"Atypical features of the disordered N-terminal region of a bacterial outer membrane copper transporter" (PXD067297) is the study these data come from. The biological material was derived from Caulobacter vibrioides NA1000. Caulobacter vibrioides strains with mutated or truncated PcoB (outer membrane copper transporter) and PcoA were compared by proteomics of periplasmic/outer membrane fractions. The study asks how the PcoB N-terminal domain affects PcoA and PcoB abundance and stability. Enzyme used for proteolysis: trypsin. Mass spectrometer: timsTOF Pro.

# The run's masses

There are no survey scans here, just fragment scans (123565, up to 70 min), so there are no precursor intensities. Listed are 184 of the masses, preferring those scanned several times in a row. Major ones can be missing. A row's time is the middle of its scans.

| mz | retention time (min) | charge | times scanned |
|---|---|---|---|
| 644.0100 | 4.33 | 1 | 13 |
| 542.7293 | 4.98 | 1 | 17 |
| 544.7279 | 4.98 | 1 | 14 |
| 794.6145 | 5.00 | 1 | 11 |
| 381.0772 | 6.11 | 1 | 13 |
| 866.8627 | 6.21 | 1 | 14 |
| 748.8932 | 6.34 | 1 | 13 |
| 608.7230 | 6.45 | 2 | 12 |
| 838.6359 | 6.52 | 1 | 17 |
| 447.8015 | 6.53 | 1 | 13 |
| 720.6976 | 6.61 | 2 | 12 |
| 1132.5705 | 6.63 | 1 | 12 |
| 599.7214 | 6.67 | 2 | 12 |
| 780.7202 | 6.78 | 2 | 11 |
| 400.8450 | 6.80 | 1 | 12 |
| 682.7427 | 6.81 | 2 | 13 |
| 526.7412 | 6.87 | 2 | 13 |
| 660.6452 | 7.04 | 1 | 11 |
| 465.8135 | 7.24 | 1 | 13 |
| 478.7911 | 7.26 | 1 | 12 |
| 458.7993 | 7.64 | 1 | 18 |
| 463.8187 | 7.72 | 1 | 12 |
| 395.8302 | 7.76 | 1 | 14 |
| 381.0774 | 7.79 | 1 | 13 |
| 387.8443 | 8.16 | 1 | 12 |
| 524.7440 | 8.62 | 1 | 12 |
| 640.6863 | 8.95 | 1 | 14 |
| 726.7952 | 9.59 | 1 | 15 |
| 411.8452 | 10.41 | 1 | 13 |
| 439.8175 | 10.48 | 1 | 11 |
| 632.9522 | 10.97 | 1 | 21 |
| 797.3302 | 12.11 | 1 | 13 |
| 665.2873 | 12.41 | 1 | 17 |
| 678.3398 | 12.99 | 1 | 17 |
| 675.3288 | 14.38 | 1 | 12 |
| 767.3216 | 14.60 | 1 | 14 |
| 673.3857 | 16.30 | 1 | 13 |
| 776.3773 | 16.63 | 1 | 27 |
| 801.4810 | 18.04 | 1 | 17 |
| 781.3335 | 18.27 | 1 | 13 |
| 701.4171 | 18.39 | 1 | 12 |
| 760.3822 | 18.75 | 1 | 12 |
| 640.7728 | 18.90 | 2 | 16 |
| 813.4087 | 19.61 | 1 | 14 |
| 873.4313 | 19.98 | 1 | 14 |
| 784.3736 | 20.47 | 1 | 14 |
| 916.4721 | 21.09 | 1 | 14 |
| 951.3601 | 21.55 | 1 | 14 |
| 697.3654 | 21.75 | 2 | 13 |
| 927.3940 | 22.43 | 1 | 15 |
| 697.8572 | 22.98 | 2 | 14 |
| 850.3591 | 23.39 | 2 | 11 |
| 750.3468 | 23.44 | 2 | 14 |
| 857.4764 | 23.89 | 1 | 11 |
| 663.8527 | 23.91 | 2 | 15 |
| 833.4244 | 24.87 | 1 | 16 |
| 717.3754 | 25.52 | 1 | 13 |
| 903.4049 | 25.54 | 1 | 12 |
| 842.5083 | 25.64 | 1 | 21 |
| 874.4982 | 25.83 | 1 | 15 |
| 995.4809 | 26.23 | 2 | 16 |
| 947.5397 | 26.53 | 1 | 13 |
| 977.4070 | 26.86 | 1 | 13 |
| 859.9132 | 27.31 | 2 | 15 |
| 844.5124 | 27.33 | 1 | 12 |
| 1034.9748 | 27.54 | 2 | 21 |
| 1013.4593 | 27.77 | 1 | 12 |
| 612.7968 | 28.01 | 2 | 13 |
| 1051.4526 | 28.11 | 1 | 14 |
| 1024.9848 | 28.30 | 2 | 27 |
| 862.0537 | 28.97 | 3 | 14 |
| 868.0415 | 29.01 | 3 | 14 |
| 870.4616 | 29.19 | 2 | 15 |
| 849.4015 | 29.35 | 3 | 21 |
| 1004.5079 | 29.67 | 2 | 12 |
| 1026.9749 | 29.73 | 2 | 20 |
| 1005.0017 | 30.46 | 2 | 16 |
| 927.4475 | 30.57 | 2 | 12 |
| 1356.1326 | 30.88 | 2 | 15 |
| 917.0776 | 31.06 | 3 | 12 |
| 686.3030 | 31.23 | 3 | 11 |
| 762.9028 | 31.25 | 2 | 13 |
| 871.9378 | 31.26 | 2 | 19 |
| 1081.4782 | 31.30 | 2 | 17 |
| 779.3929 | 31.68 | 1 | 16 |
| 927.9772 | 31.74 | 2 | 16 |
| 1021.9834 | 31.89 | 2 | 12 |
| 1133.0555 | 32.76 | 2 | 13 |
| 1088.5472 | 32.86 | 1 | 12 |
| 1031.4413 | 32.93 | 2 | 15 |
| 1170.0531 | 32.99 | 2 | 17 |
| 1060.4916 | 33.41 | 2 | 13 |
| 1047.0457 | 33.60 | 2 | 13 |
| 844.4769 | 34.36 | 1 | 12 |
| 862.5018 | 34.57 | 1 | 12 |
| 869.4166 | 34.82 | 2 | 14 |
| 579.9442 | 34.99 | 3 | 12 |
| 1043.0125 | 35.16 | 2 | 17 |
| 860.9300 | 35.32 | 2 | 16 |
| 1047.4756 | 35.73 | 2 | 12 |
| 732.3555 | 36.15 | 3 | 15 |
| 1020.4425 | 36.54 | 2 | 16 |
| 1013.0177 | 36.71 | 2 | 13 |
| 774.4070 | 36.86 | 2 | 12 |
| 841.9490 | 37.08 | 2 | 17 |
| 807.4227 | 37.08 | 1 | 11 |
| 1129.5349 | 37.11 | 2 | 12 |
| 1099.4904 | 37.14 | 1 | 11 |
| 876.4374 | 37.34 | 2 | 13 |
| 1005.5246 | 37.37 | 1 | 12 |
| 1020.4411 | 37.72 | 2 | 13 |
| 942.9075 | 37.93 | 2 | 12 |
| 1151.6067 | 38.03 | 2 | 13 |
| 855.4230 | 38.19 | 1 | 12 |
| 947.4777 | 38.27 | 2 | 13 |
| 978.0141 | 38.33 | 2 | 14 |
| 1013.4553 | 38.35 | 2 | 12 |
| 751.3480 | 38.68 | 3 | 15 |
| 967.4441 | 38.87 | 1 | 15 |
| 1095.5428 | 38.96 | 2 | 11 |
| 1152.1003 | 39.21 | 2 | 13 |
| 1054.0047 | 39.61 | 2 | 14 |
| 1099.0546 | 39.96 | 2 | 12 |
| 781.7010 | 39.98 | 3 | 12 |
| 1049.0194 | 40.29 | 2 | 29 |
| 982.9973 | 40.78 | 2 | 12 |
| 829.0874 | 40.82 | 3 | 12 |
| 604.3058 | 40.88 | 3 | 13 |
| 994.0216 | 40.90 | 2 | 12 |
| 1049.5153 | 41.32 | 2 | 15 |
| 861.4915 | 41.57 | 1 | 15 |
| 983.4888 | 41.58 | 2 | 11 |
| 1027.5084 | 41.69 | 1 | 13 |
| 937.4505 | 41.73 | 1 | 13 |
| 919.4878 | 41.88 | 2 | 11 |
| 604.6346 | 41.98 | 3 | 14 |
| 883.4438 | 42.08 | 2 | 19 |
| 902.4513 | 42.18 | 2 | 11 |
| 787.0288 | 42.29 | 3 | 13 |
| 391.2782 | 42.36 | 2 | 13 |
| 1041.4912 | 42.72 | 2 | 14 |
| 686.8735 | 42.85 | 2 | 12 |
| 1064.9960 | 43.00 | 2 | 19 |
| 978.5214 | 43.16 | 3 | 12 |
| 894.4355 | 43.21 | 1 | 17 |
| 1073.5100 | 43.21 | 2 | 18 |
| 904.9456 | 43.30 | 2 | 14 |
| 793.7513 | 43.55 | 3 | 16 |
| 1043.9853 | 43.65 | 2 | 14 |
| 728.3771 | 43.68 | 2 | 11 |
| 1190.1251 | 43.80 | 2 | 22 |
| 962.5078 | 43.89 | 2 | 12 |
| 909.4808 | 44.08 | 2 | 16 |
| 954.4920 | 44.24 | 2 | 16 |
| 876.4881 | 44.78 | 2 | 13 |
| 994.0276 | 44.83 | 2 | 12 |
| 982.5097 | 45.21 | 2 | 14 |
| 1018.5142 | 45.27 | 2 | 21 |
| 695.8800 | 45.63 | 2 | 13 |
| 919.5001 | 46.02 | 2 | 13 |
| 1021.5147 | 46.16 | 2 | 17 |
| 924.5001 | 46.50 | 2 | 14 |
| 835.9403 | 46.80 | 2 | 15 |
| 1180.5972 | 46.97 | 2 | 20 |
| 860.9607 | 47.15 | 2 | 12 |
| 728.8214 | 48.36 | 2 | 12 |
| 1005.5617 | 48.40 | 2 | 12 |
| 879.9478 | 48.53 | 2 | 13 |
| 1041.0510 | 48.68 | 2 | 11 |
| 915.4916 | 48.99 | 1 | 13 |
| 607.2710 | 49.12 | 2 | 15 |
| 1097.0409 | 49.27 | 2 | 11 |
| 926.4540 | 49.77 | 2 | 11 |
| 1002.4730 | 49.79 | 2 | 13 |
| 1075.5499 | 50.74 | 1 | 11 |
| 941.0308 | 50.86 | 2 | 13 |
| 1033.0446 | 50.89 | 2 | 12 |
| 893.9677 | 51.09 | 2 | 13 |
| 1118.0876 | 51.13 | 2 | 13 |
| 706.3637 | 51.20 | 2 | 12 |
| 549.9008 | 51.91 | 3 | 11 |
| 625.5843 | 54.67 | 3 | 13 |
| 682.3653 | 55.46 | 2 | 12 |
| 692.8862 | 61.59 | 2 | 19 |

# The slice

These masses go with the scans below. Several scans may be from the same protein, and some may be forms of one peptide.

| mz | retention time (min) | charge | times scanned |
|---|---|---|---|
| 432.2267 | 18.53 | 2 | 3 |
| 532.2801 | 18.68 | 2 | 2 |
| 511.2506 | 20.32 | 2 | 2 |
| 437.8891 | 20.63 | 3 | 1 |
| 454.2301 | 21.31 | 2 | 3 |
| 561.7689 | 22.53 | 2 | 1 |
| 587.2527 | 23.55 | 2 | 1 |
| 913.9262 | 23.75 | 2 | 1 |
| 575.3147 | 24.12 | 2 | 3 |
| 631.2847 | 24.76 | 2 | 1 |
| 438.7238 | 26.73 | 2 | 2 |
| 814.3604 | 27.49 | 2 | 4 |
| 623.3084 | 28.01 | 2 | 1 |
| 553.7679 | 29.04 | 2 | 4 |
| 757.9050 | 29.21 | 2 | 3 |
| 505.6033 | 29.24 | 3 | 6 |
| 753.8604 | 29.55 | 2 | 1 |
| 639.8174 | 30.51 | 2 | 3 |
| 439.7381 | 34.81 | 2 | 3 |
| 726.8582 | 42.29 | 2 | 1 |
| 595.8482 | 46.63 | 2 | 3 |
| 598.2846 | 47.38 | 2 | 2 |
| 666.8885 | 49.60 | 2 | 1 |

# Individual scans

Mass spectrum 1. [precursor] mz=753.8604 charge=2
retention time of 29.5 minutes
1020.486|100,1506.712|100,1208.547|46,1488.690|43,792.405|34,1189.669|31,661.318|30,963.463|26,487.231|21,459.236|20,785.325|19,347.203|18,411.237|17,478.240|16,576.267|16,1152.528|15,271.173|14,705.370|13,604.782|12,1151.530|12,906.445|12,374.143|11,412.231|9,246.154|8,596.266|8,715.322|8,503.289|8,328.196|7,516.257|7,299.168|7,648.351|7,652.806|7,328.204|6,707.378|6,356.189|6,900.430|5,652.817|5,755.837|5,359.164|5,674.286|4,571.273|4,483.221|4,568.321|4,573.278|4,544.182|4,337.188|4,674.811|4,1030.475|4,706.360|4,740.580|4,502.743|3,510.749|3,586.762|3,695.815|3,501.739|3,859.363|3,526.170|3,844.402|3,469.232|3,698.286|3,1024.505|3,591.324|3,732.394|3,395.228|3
Assigned peaks: y2 +AR (246.154), y3 +T (347.203), y4 +M (478.240), y5 +L (591.324), y6 +G (648.351), y7 +G (705.370), y8 +S (792.405), y9 +N (906.445), y10 +G (963.463), y11 +G (1020.486), y11²⁺ (510.749), y12 +M (1151.530), y12²⁺ (576.267), y13 +G (1208.547), y13²⁺ (604.782), y14²⁺ +L (661.318), b4 (299.168), b5 +G (356.189), b6 +M (487.231), b9 +GGN (715.322), b11 +SG (859.363), y11-H2O²⁺ (501.739), y13-NH3²⁺ (596.266), y14-NH3²⁺ (652.806), b9-NH3 (698.286), b10-NH3 (785.325), a4 (271.173), a5 (328.196), a6 (459.236), precursor (1506.712), y12 M+1 (1152.528)
Top hit: GGALGMGGNSGGLMTAR
ID confidence: confident, 99%
Protein: Protein-export membrane protein SecG (CCNA_01790, A0A0H3C945)

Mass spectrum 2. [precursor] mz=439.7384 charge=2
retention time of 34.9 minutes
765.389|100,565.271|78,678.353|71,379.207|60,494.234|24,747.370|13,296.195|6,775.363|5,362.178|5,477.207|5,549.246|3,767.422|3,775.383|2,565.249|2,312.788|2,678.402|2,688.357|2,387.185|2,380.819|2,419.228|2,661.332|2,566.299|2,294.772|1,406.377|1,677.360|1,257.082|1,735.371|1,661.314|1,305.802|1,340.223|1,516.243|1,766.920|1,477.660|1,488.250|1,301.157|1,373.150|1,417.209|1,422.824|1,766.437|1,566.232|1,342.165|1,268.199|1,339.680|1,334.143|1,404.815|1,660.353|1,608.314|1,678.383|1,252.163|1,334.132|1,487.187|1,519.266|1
Assigned peaks: y3 +FGR (379.207), y4 +D (494.234), y5 +A (565.271), y6 +L (678.353), y6²⁺ (339.680), y7 +S (765.389), y3-NH3 (362.178), y4-NH3 (477.207), y6-NH3 (661.332), y7-H2O (747.370), b3-H2O (296.195), int. SLAD (387.185)
Top hit: ISLADFGR
ID confidence: confident, 99%
Protein: Adenosylhomocysteinase (ahcY, Q9ABH0)

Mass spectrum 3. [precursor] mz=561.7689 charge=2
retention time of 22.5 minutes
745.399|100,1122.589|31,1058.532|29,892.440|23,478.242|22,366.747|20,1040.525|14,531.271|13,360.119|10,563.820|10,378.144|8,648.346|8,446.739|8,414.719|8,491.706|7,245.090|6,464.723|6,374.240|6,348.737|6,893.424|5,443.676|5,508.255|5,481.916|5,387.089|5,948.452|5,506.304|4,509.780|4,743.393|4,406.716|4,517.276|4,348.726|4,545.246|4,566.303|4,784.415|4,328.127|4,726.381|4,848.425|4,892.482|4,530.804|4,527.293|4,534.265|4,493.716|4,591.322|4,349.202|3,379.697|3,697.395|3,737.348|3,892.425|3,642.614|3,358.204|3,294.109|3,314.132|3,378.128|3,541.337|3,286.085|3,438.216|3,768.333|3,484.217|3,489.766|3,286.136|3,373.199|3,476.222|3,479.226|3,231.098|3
Assigned peaks: y4 (478.242), y5 +L (591.322), y6 +G (648.346), y7 +P (745.399), y7²⁺ (373.199), y8 +M[+15.9949] (892.440), b2 +TE (231.098), b3 +M[+15.9949] (378.128), y8-NH3²⁺ (438.216), b3-CH4SO (314.132), b3-H2O (360.119)
Top hit: TEM[+15.9949]PGLMATR
ID confidence: confident, 99%
Protein: Adenosylhomocysteinase (ahcY, Q9ABH0)

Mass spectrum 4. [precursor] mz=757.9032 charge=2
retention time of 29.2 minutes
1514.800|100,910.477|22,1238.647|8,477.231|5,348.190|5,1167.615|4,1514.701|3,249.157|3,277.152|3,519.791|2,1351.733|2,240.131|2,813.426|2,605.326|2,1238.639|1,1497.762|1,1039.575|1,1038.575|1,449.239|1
Assigned peaks: y7 (813.426), y8 +P (910.477), y9 +K (1038.575), y9²⁺ (519.791), y10 +E (1167.615), y11 +A (1238.647), y12 +L (1351.733), b2 +YL (277.152), b3 +A (348.190), b4 +E (477.231), b5 +K (605.326), a2 (249.157), a4 (449.239), precursor (1514.800), y9 M+1 (1039.575)
Top hit: YLAEKPGFYSAIR
ID confidence: confident, 99%
Protein: Adenosylhomocysteinase (ahcY, Q9ABH0)

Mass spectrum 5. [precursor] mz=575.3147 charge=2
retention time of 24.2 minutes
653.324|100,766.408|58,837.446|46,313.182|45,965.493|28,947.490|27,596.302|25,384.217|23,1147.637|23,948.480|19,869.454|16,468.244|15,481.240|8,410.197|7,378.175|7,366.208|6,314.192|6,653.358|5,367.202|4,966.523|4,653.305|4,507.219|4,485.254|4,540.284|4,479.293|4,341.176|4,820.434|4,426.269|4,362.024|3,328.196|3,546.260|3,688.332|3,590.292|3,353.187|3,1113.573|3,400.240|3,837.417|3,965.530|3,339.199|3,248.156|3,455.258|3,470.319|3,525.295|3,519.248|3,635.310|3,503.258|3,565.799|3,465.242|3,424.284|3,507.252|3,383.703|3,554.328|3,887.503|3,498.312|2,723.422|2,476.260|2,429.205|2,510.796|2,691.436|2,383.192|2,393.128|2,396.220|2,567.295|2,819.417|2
Assigned peaks: y2 +TK (248.156), y4 +GY (468.244), y6 +GA (596.302), y7 +G (653.324), y8 +L (766.408), y8²⁺ (383.703), y9 +A (837.446), y10 +Q (965.493), b3 +AIQ (313.182), b4 +A (384.217), b6 +LG (554.328), y7-H2O (635.310), y10-H2O (947.490), y10-NH3 (948.480), b4-H2O (366.208), b4-NH3 (367.202), b5-H2O (479.293), int. IQAL (426.269)
Top hit: AIQALGGAGYTK
ID confidence: confident, 99%
Protein: Isovaleryl-CoA dehydrogenase, mitochondrial (CCNA_02254, A0A0H3C9D3)

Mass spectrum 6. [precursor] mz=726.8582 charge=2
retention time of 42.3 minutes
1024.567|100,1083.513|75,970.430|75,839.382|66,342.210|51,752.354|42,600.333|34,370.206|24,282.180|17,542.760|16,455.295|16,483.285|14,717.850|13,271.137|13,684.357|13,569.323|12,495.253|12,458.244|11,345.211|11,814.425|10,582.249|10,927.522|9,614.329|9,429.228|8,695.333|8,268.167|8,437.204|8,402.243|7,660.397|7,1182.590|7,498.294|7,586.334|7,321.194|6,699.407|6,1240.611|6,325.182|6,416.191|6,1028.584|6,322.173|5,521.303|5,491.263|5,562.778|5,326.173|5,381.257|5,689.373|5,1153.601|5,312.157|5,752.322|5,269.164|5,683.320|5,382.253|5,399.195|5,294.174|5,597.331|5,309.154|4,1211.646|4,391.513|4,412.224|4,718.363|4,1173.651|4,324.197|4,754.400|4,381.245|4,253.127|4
Assigned peaks: y4 (582.249), y5 +L (695.333), y6 +G (752.354), y7 +S (839.382), y8 +M (970.430), y9 +L (1083.513), y10 +V (1182.590), b4 (271.137), b5 +V (370.206), b6 +L (483.285), b7 +M (614.329), b4-H2O (253.127), a5 (342.210), a6 (455.295), a7 (586.334), precursor-H2O²⁺ (717.850)
Top hit: GGVGVLMSGLDYER
ID confidence: confident, 99%
Protein: Isovaleryl-CoA dehydrogenase, mitochondrial (CCNA_02254, A0A0H3C9D3)

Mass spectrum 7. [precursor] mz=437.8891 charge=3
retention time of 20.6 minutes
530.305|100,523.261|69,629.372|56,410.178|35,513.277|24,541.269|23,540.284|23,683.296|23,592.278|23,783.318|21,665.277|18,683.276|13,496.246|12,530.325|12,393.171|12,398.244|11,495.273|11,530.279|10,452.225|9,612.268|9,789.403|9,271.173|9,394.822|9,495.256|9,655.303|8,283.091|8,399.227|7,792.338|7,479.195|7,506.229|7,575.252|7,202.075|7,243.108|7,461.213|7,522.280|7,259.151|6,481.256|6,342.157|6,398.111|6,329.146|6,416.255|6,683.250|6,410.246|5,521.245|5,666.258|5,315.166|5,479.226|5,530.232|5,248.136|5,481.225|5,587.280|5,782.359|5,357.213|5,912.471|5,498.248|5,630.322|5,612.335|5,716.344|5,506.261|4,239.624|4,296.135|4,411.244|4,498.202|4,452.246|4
Assigned peaks: y4 (530.305), y5 +V (629.372), y6 +C[+57.0215] (789.403), b3 +AHS (296.135), b4 +N (410.178), b5 +L (523.261), b6 +C[+57.0215] (683.296), b7 +V (782.359), y2-NH3 (271.173), y4-NH3 (513.277), b5-NH3 (506.229), b6-H2O (665.277), b6-NH3 (666.258), int. NQ (243.108), int. SNL (315.166), int. HSNL (452.225)
Top hit: AHSNLC[+57.0215]VNQIR
ID confidence: confident, 99%
Protein: Isovaleryl-CoA dehydrogenase, mitochondrial (CCNA_02254, A0A0H3C9D3)

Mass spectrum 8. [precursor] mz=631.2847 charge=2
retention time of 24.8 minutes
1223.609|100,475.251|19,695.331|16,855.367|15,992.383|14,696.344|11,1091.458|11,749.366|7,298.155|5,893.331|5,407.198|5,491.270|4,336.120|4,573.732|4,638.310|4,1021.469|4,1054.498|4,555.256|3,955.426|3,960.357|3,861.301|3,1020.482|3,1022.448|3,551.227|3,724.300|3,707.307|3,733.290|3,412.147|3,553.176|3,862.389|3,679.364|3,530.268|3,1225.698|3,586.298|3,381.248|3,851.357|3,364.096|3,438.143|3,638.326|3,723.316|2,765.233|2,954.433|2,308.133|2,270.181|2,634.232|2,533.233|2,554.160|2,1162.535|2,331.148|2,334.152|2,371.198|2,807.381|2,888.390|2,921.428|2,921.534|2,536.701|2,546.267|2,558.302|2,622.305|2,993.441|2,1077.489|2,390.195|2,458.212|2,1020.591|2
Assigned peaks: none
Top hit: no confident match

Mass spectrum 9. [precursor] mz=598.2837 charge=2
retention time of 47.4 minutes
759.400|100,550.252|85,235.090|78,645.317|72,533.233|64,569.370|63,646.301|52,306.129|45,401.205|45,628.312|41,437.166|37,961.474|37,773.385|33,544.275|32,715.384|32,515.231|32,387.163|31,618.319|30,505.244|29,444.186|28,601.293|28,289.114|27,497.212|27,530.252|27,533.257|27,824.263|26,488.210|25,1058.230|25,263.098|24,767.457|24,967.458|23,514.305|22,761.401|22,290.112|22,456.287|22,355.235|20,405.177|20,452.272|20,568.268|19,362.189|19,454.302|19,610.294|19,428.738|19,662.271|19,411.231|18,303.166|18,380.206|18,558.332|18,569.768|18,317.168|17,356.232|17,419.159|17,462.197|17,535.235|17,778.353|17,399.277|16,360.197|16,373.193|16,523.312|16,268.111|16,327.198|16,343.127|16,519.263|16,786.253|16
Assigned peaks: y2 +SE (235.090), y3 +A (306.129), y4 +M (437.166), y5 +L (550.252), b2 +FD (263.098), b4 +AA (405.177), b5 +G (462.197), b6 +A (533.233), b8 +IL (759.400), b10 +MA (961.474), y4-H2O (419.159), y6-H2O (645.317), y8-H2O (773.385), b4-H2O (387.163), b5-H2O (444.186), b6-H2O (515.231), b7-H2O (628.312), int. GAIL (355.235)
Top hit: FDAAGAILMASE
ID confidence: confident, 99%
Protein: Isovaleryl-CoA dehydrogenase, mitochondrial (CCNA_02254, A0A0H3C9D3)

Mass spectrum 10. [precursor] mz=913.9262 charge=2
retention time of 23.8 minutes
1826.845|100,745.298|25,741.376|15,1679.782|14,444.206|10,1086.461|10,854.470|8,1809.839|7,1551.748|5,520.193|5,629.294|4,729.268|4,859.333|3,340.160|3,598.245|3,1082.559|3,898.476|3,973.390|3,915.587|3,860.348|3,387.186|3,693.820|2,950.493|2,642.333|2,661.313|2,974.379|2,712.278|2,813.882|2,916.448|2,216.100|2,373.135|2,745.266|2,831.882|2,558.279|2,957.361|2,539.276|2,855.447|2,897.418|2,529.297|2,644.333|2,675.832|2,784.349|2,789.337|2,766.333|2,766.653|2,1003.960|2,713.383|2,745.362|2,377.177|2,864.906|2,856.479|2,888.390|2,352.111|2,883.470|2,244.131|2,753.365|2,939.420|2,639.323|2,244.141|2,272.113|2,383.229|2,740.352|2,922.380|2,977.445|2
Assigned peaks: y4 (520.193), y6 +PQ (745.298), y7 +N (859.333), y8 +N (973.390), y9 +L (1086.461), y14²⁺ (813.882), b4 (444.206), b7 +PSI (741.376), b8 +L (854.470), b10 +NN (1082.559), b15 (1679.782), b9-H2O (950.493), b15-NH3²⁺ (831.882), a7 (713.383), precursor (1826.845), int. NPQ (340.160), int. NEE (373.135), int. PQNEE (598.245)
Top hit: AEKDPSILNNPQNEEE
ID confidence: confident, 99%
Protein: Adenosylhomocysteinase (ahcY, Q9ABH0)

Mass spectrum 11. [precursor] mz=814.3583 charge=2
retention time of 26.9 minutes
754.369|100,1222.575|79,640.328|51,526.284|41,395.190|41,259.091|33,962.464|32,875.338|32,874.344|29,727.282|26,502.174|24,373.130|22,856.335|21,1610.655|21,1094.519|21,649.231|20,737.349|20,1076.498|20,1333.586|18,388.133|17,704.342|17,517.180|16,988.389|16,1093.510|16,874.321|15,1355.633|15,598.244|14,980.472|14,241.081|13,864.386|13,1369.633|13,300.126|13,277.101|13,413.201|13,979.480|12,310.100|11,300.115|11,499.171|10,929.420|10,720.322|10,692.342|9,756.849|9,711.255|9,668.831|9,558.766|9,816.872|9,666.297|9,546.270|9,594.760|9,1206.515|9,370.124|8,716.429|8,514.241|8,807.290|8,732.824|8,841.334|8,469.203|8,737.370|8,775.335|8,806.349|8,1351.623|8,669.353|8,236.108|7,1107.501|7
Assigned peaks: y2 +EE (277.101), y5 +NEE (649.231), y7 +PQ (874.344), y8 +N (988.389), b3 +DPS (300.115), b4 +I (413.201), b5 +L (526.284), b6 +N (640.328), b7 +N (754.369), b9 +PQ (979.480), b10 +N (1093.510), b11 +E (1222.575), b12 +E (1351.623), y2-H2O (259.091), y3-H2O (388.133), y4-H2O (517.180), y7-H2O (856.335), b4-H2O (395.190), b7-NH3 (737.349), b9-NH3 (962.464), b10-NH3 (1076.498), b12-H2O (1333.586), int. PQNE (469.203), int. NEEE (502.174), int. PQNEE (598.244), int. PQNEEE (727.282), b10 M+1 (1094.519)
Top hit: DPSILNNPQNEEEE
ID confidence: confident, 99%
Protein: Adenosylhomocysteinase (ahcY, Q9ABH0)

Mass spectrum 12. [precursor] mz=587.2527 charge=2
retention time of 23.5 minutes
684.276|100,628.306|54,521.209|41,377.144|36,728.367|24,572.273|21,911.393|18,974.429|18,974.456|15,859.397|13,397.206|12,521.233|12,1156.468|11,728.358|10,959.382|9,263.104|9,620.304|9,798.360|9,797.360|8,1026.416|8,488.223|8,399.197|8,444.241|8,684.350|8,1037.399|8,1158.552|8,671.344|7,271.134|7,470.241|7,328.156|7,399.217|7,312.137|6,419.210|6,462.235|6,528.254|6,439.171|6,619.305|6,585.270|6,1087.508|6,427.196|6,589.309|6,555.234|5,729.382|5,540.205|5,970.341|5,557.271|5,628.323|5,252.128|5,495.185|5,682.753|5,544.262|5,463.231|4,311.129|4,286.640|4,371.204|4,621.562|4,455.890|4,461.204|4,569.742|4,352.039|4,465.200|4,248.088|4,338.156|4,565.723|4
Assigned peaks: y4 (521.209), y5 +Y (684.276), y6 +L (797.360), y7 +N (911.393), y8 +D (1026.416), b2 +FD (263.104), b3 +N (377.144), y6 M+1 (798.360)
Top hit: FDNLYGC[+57.0215]RE
ID confidence: confident, 99%
Protein: Adenosylhomocysteinase (ahcY, Q9ABH0)

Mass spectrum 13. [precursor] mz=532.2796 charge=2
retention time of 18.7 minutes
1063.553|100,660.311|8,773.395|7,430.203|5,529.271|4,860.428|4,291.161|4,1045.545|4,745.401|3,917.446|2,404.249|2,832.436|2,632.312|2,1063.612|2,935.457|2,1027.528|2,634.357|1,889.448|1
Assigned peaks: y3 +SGK (291.161), y4 +L (404.249), y6 +VM (634.357), b4 (430.203), b5 +V (529.271), b6 +M (660.311), b7 +L (773.395), b8 +S (860.428), b9 +G (917.446), y9-H2O (889.448), a6 (632.312), a7 (745.401), a8 (832.436), precursor (1063.553)
Top hit: RGTDVMLSGK
ID confidence: confident, 99%
Protein: Adenosylhomocysteinase (ahcY, Q9ABH0)

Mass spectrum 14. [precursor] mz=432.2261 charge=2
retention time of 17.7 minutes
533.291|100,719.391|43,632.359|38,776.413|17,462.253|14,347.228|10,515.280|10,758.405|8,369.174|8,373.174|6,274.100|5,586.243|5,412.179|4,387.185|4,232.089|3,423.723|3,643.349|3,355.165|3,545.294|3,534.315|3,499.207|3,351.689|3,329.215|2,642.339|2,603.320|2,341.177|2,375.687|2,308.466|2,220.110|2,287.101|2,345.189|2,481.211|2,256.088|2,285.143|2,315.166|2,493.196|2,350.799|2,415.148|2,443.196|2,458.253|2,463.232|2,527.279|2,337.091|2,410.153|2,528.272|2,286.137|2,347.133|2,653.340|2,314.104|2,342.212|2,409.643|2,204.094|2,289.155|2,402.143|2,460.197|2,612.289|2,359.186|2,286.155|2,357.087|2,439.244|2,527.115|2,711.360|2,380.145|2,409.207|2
Assigned peaks: y3 +SIK (347.228), y4 +D (462.253), y5 +A (533.291), y6 +V (632.359), y7 +S (719.391), y8 +G (776.413), b3 +SGS (232.089), y3-H2O (329.215), y5-H2O (515.280), y7-NH3²⁺ (351.689), y8-H2O (758.405), b7-H2O (586.243), a3 (204.094), int. ADS (274.100), int. VAD (286.137), int. GSVA (315.166), int. SVAD (373.174), int. ADSI (387.185)
Top hit: SGSVADSIK
ID confidence: confident, 99%
Protein: Protein-export membrane protein SecG (CCNA_01790, A0A0H3C945)

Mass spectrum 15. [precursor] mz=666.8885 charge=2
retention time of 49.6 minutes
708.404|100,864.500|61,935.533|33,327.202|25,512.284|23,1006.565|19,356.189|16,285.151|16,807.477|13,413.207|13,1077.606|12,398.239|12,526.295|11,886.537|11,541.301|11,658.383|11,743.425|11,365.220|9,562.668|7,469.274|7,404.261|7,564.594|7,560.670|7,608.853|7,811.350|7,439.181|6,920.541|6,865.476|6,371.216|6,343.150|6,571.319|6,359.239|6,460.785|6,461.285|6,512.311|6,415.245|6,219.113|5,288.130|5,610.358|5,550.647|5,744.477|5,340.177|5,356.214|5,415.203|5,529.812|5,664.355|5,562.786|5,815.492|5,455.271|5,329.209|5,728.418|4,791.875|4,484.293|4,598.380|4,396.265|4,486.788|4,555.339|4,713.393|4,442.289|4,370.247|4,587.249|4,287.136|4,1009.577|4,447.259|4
Assigned peaks: y3 +AFK (365.220), y4 +F (512.284), y6 +PV (708.404), y7 +V (807.477), y8 +G (864.500), y9 +A (935.533), y10 +A (1006.565), y11 +A (1077.606), b4 (327.202), b5 +A (398.239), b6 +A (469.274), b7 +G (526.295), a5 (370.247), precursor-NH3²⁺ (658.383), int. FA (219.113)
Top hit: AAIAAAGVPVFAFK
ID confidence: confident, 99%
Protein: Adenosylhomocysteinase (ahcY, Q9ABH0)

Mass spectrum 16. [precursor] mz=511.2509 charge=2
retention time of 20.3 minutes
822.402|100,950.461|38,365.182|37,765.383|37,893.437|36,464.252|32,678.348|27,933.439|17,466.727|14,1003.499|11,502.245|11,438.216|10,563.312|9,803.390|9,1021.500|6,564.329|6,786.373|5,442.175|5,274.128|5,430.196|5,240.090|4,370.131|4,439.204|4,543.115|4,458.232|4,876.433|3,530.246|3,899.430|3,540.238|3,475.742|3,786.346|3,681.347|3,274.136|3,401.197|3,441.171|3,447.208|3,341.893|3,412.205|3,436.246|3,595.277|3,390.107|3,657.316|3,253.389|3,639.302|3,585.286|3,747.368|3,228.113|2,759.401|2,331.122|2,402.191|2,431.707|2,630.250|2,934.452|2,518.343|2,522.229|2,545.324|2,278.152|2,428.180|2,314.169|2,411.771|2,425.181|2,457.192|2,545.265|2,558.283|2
Assigned peaks: y2 +MK (278.152), y3 +S (365.182), y4 +V (464.252), y5 +V (563.312), y6 +D (678.348), y7 +S (765.383), y8 +G (822.402), y9 +A (893.437), y10 +G (950.461), y10²⁺ (475.742), b8 (657.316), y7-H2O (747.368), y9-H2O²⁺ (438.216), y10-NH3 (933.439), y10-H2O²⁺ (466.727), b6-H2O (441.171), b7-H2O (540.238), b8-H2O (639.302), precursor-H2O²⁺ (502.245), precursor (1021.500), int. DVV (314.169), int. AGSD (331.122)
Top hit: AGAGSDVVSMK
ID confidence: confident, 99%
Protein: Isovaleryl-CoA dehydrogenase, mitochondrial (CCNA_02254, A0A0H3C9D3)

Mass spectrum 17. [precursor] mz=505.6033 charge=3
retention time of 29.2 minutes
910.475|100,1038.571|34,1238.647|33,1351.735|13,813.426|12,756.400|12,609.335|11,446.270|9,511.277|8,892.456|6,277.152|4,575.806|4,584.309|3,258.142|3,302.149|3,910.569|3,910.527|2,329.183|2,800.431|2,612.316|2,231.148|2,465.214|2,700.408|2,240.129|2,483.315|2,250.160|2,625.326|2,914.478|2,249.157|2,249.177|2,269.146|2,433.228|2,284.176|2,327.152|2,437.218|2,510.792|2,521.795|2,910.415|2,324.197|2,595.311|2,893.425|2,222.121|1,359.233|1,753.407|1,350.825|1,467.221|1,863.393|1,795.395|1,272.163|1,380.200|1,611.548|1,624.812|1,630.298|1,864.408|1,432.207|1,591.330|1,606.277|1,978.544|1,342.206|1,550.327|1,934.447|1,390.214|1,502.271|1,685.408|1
Same neutral mass as scan 4, in a different charge state and at about the same time. The peaks in common include scan 4's b2, y7, y8, y9, y11 and y12.
Assigned peaks: y3 +AIR (359.233), y4 +S (446.270), y5 +Y (609.335), y6 +F (756.400), y7 +G (813.426), y8 +P (910.475), y9 +K (1038.571), y10²⁺ +E (584.309), y11 +A (1238.647), y12 +L (1351.735), b2 +YL (277.152), b7²⁺ (380.200), y5-H2O (591.330), y8-H2O (892.456), y9-NH3²⁺ (511.277), y10-NH3²⁺ (575.806), a2 (249.157), int. EK (258.142), int. PGF (302.149), int. AEK (329.183), int. PGFY (465.214)
Top hit: YLAEKPGFYSAIR
ID confidence: confident, 99%
Protein: Adenosylhomocysteinase (ahcY, Q9ABH0)

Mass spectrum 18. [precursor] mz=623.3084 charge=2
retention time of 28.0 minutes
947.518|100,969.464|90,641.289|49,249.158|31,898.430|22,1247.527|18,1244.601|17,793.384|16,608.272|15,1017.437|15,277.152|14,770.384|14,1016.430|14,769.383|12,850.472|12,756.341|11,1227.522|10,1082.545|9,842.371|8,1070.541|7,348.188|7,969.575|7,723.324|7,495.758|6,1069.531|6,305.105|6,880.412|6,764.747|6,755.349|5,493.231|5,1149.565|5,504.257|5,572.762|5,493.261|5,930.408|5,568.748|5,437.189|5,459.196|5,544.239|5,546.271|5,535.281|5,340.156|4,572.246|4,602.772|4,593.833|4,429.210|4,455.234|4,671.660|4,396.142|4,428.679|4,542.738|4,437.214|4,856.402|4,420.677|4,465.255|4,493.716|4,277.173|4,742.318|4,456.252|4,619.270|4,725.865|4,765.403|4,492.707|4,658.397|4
Relative to scan 17, this peptide measures about 269.19 Da lighter. Recurring here: scan 17's b2. Shifted by that mass: scan 17's y7 to 544.239 (y5 here), y8 to 641.289 (y6 here), y9 to 769.383 (y7 here), y11 to 969.464 (y9 here), y12 to 1082.545 (y10 here).
Assigned peaks: y5 (544.239), y6 +P (641.289), y7 +K (769.383), y8 +E (898.430), y9 +A (969.464), y10 +L (1082.545), b2 +YL (277.152), b3 +A (348.188), b9 (1069.531), y8-H2O (880.412), a2 (249.158), b9 M+1 (1070.541)
Top hit: YLAEKPGFYSA
ID confidence: confident, 99%
Protein: Adenosylhomocysteinase (ahcY, Q9ABH0)

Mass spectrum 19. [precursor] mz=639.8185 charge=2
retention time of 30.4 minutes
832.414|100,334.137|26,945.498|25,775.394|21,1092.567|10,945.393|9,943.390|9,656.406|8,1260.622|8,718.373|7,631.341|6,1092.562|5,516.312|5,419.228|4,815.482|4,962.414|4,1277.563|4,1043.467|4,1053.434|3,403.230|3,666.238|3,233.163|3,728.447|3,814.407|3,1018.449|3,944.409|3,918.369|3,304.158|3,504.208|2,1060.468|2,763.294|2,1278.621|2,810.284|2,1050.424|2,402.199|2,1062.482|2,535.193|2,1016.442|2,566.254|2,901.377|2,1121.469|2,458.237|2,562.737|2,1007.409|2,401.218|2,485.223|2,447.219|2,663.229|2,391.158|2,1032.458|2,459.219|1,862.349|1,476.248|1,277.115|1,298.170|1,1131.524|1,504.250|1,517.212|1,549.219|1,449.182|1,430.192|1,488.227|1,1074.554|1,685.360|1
Assigned peaks: y7 (775.394), y8 +G (832.414), y9 +L (945.498), b3 +DFA (334.137), b4 +L (447.219), b5 +G (504.250), y8-H2O (814.407), a4 (419.228), a5 (476.248), precursor (1278.621)
Top hit: DFALGETADAIR
ID confidence: fairly confident, 90%
Protein: Isovaleryl-CoA dehydrogenase, mitochondrial (CCNA_02254, A0A0H3C9D3)

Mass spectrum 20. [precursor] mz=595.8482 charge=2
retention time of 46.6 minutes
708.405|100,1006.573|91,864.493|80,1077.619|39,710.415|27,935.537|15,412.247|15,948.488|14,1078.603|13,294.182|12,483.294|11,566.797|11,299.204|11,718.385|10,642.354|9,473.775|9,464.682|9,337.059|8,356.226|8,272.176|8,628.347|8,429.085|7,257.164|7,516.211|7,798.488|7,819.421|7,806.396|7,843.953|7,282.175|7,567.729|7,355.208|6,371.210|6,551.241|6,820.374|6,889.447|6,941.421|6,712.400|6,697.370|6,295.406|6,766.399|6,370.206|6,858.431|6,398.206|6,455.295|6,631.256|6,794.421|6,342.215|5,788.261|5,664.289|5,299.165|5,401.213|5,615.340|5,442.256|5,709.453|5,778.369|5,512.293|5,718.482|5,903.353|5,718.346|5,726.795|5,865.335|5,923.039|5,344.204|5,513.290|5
Relative to scan 15, this peptide measures about 142.08 Da lighter. Shared peaks include that scan's y4, y6, y8, y9, y10 and y11.
Assigned peaks: y2 +FK (294.182), y4 +FA (512.293), y6 +PV (708.405), y8 +GV (864.493), y9 +A (935.537), y10 +A (1006.573), y11 +A (1077.619), b6 (483.294)
Top hit: IAAAGVPVFAFK
ID confidence: confident, 99%
Protein: Adenosylhomocysteinase (ahcY, Q9ABH0)

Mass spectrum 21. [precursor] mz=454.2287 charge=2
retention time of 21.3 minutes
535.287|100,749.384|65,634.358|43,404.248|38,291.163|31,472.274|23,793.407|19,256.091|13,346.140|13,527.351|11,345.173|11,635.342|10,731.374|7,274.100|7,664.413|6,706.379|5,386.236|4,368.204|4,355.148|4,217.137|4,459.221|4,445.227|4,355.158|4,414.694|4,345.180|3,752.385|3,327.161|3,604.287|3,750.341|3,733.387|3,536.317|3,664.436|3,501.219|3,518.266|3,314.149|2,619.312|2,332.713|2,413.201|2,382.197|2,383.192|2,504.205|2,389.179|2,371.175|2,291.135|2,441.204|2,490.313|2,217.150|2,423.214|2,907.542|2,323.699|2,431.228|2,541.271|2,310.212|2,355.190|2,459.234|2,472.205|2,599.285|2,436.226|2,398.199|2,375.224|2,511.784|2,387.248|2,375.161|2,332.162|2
Against scan 13, this peptide measures about 156.10 Da lighter. The peaks in common include that scan's y3, y4 and y6. Moved by the same mass: scan 13's b4 to 274.100 (b3 here), b6 to 504.205 (b5 here).
Assigned peaks: y3 +SGK (291.163), y4 +L (404.248), y5 +M (535.287), y6 +V (634.358), y7 +D (749.384), b3 +GTD (274.100), b5 +VM (504.205), y4-H2O (386.236), y5-NH3 (518.266), y7-H2O (731.374), b3-H2O (256.091), b4-H2O (355.158), b6-H2O (599.285), precursor-H2O²⁺ (445.227), int. MLS-H2O (314.149), int. MLS (332.162), int. DVM (346.140), int. VMLS (431.228), int. DVML (459.221)
Top hit: GTDVMLSGK
ID confidence: confident, 99%
Protein: Adenosylhomocysteinase (ahcY, Q9ABH0)

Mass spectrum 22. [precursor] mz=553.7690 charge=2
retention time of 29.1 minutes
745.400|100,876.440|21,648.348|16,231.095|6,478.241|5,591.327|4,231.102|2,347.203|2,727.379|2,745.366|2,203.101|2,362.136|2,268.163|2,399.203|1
Against scan 3, this peptide measures about 16.00 Da lighter. The peaks in common include that scan's b2, y4, y5, y6 and y7. Shifted by that mass: that scan's b3 to 362.136, y8 to 876.440.
Assigned peaks: y3 +ATR (347.203), y4 +M (478.241), y5 +L (591.327), y6 +G (648.348), y7 +P (745.400), y8 +M (876.440), b2 +TE (231.095), b3 +M (362.136), a2 (203.101), int. PGL (268.163), int. MPGL (399.203)
Top hit: TEMPGLMATR
ID confidence: confident, 99%
Protein: Adenosylhomocysteinase (ahcY, Q9ABH0)

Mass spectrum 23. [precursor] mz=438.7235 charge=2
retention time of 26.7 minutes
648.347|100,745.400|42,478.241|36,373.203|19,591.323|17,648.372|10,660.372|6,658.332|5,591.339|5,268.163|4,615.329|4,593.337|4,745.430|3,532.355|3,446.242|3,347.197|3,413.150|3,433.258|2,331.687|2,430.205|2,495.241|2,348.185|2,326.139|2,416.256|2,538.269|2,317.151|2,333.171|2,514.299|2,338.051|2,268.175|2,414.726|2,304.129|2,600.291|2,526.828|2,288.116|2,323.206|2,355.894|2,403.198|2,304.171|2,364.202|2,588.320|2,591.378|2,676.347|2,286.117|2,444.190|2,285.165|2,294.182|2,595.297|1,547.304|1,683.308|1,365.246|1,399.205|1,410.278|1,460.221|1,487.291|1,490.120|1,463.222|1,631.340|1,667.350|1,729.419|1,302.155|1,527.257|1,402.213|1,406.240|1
Compared with scan 22, the neutral mass is about 230.09 Da lighter. Shared peaks include that scan's y3, y4, y5, y6 and y7.
Assigned peaks: y3 +ATR (347.197), y4 +M (478.241), y5 +L (591.323), y6 +G (648.347), y7 +P (745.400), y7²⁺ (373.203), b3 +MPG (286.117), b4 +L (399.205), y7-H2O²⁺ (364.202), precursor-NH3²⁺ (430.205), int. PGL (268.163), int. MAT (304.129)
Top hit: MPGLMATR
ID confidence: confident, 98%
Protein: Adenosylhomocysteinase (ahcY, Q9ABH0)

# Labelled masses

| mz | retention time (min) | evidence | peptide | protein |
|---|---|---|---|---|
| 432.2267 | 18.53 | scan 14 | SGSVADSIK | Protein-export membrane protein SecG (A0A0H3C945) |
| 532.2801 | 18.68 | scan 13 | RGTDVMLSGK | ahcY |
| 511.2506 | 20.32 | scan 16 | AGAGSDVVSMK | Isovaleryl-CoA dehydrogenase, mitochondrial (A0A0H3C9D3) |
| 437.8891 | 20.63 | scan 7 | AHSNLC[+57.0215]VNQIR | Isovaleryl-CoA dehydrogenase, mitochondrial (A0A0H3C9D3) |
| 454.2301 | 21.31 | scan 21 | GTDVMLSGK | ahcY |
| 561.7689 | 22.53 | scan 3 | TEM[+15.9949]PGLMATR | ahcY |
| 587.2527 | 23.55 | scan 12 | FDNLYGC[+57.0215]RE | ahcY |
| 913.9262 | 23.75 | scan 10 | AEKDPSILNNPQNEEE | ahcY |
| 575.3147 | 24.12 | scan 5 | AIQALGGAGYTK | Isovaleryl-CoA dehydrogenase, mitochondrial (A0A0H3C9D3) |
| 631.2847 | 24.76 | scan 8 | unassigned | - |
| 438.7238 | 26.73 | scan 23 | MPGLMATR | ahcY |
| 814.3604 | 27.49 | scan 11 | DPSILNNPQNEEEE | ahcY |
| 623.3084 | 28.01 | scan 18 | YLAEKPGFYSA | ahcY |
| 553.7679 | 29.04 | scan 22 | TEMPGLMATR | ahcY |
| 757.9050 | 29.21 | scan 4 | YLAEKPGFYSAIR | ahcY |
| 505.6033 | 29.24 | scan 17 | YLAEKPGFYSAIR | ahcY |
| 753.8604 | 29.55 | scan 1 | GGALGMGGNSGGLMTAR | Protein-export membrane protein SecG (A0A0H3C945) |
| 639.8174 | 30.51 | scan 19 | DFALGETADAIR | Isovaleryl-CoA dehydrogenase, mitochondrial (A0A0H3C9D3) |
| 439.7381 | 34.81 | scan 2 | ISLADFGR | ahcY |
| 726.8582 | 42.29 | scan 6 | GGVGVLMSGLDYER | Isovaleryl-CoA dehydrogenase, mitochondrial (A0A0H3C9D3) |
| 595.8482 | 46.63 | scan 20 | IAAAGVPVFAFK | ahcY |
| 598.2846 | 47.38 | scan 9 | FDAAGAILMASE | Isovaleryl-CoA dehydrogenase, mitochondrial (A0A0H3C9D3) |
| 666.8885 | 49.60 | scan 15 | AAIAAAGVPVFAFK | ahcY |

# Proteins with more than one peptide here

- Scans 1 and 14: 2 peptides of Protein-export membrane protein SecG (CCNA_01790, A0A0H3C945). These scans cover residues 28-44 and 78-86 of its 155 residues.
- Scans 2, 3, 4, 10, 11, 12, 13, 15, 17, 18, 20, 21, 22 and 23: 12 peptides of Adenosylhomocysteinase (ahcY, Q9ABH0). These scans cover residues 9-16, 24-33, 87-100, 143-159, 168-180, 222-230 and 238-247 of its 463 residues.
- Scans 5, 6, 7, 9, 16 and 19: 6 peptides of Isovaleryl-CoA dehydrogenase, mitochondrial (CCNA_02254, A0A0H3C9D3). These scans cover residues 10-21, 97-107, 136-146, 236-249, 320-331 and 340-351 of its 386 residues.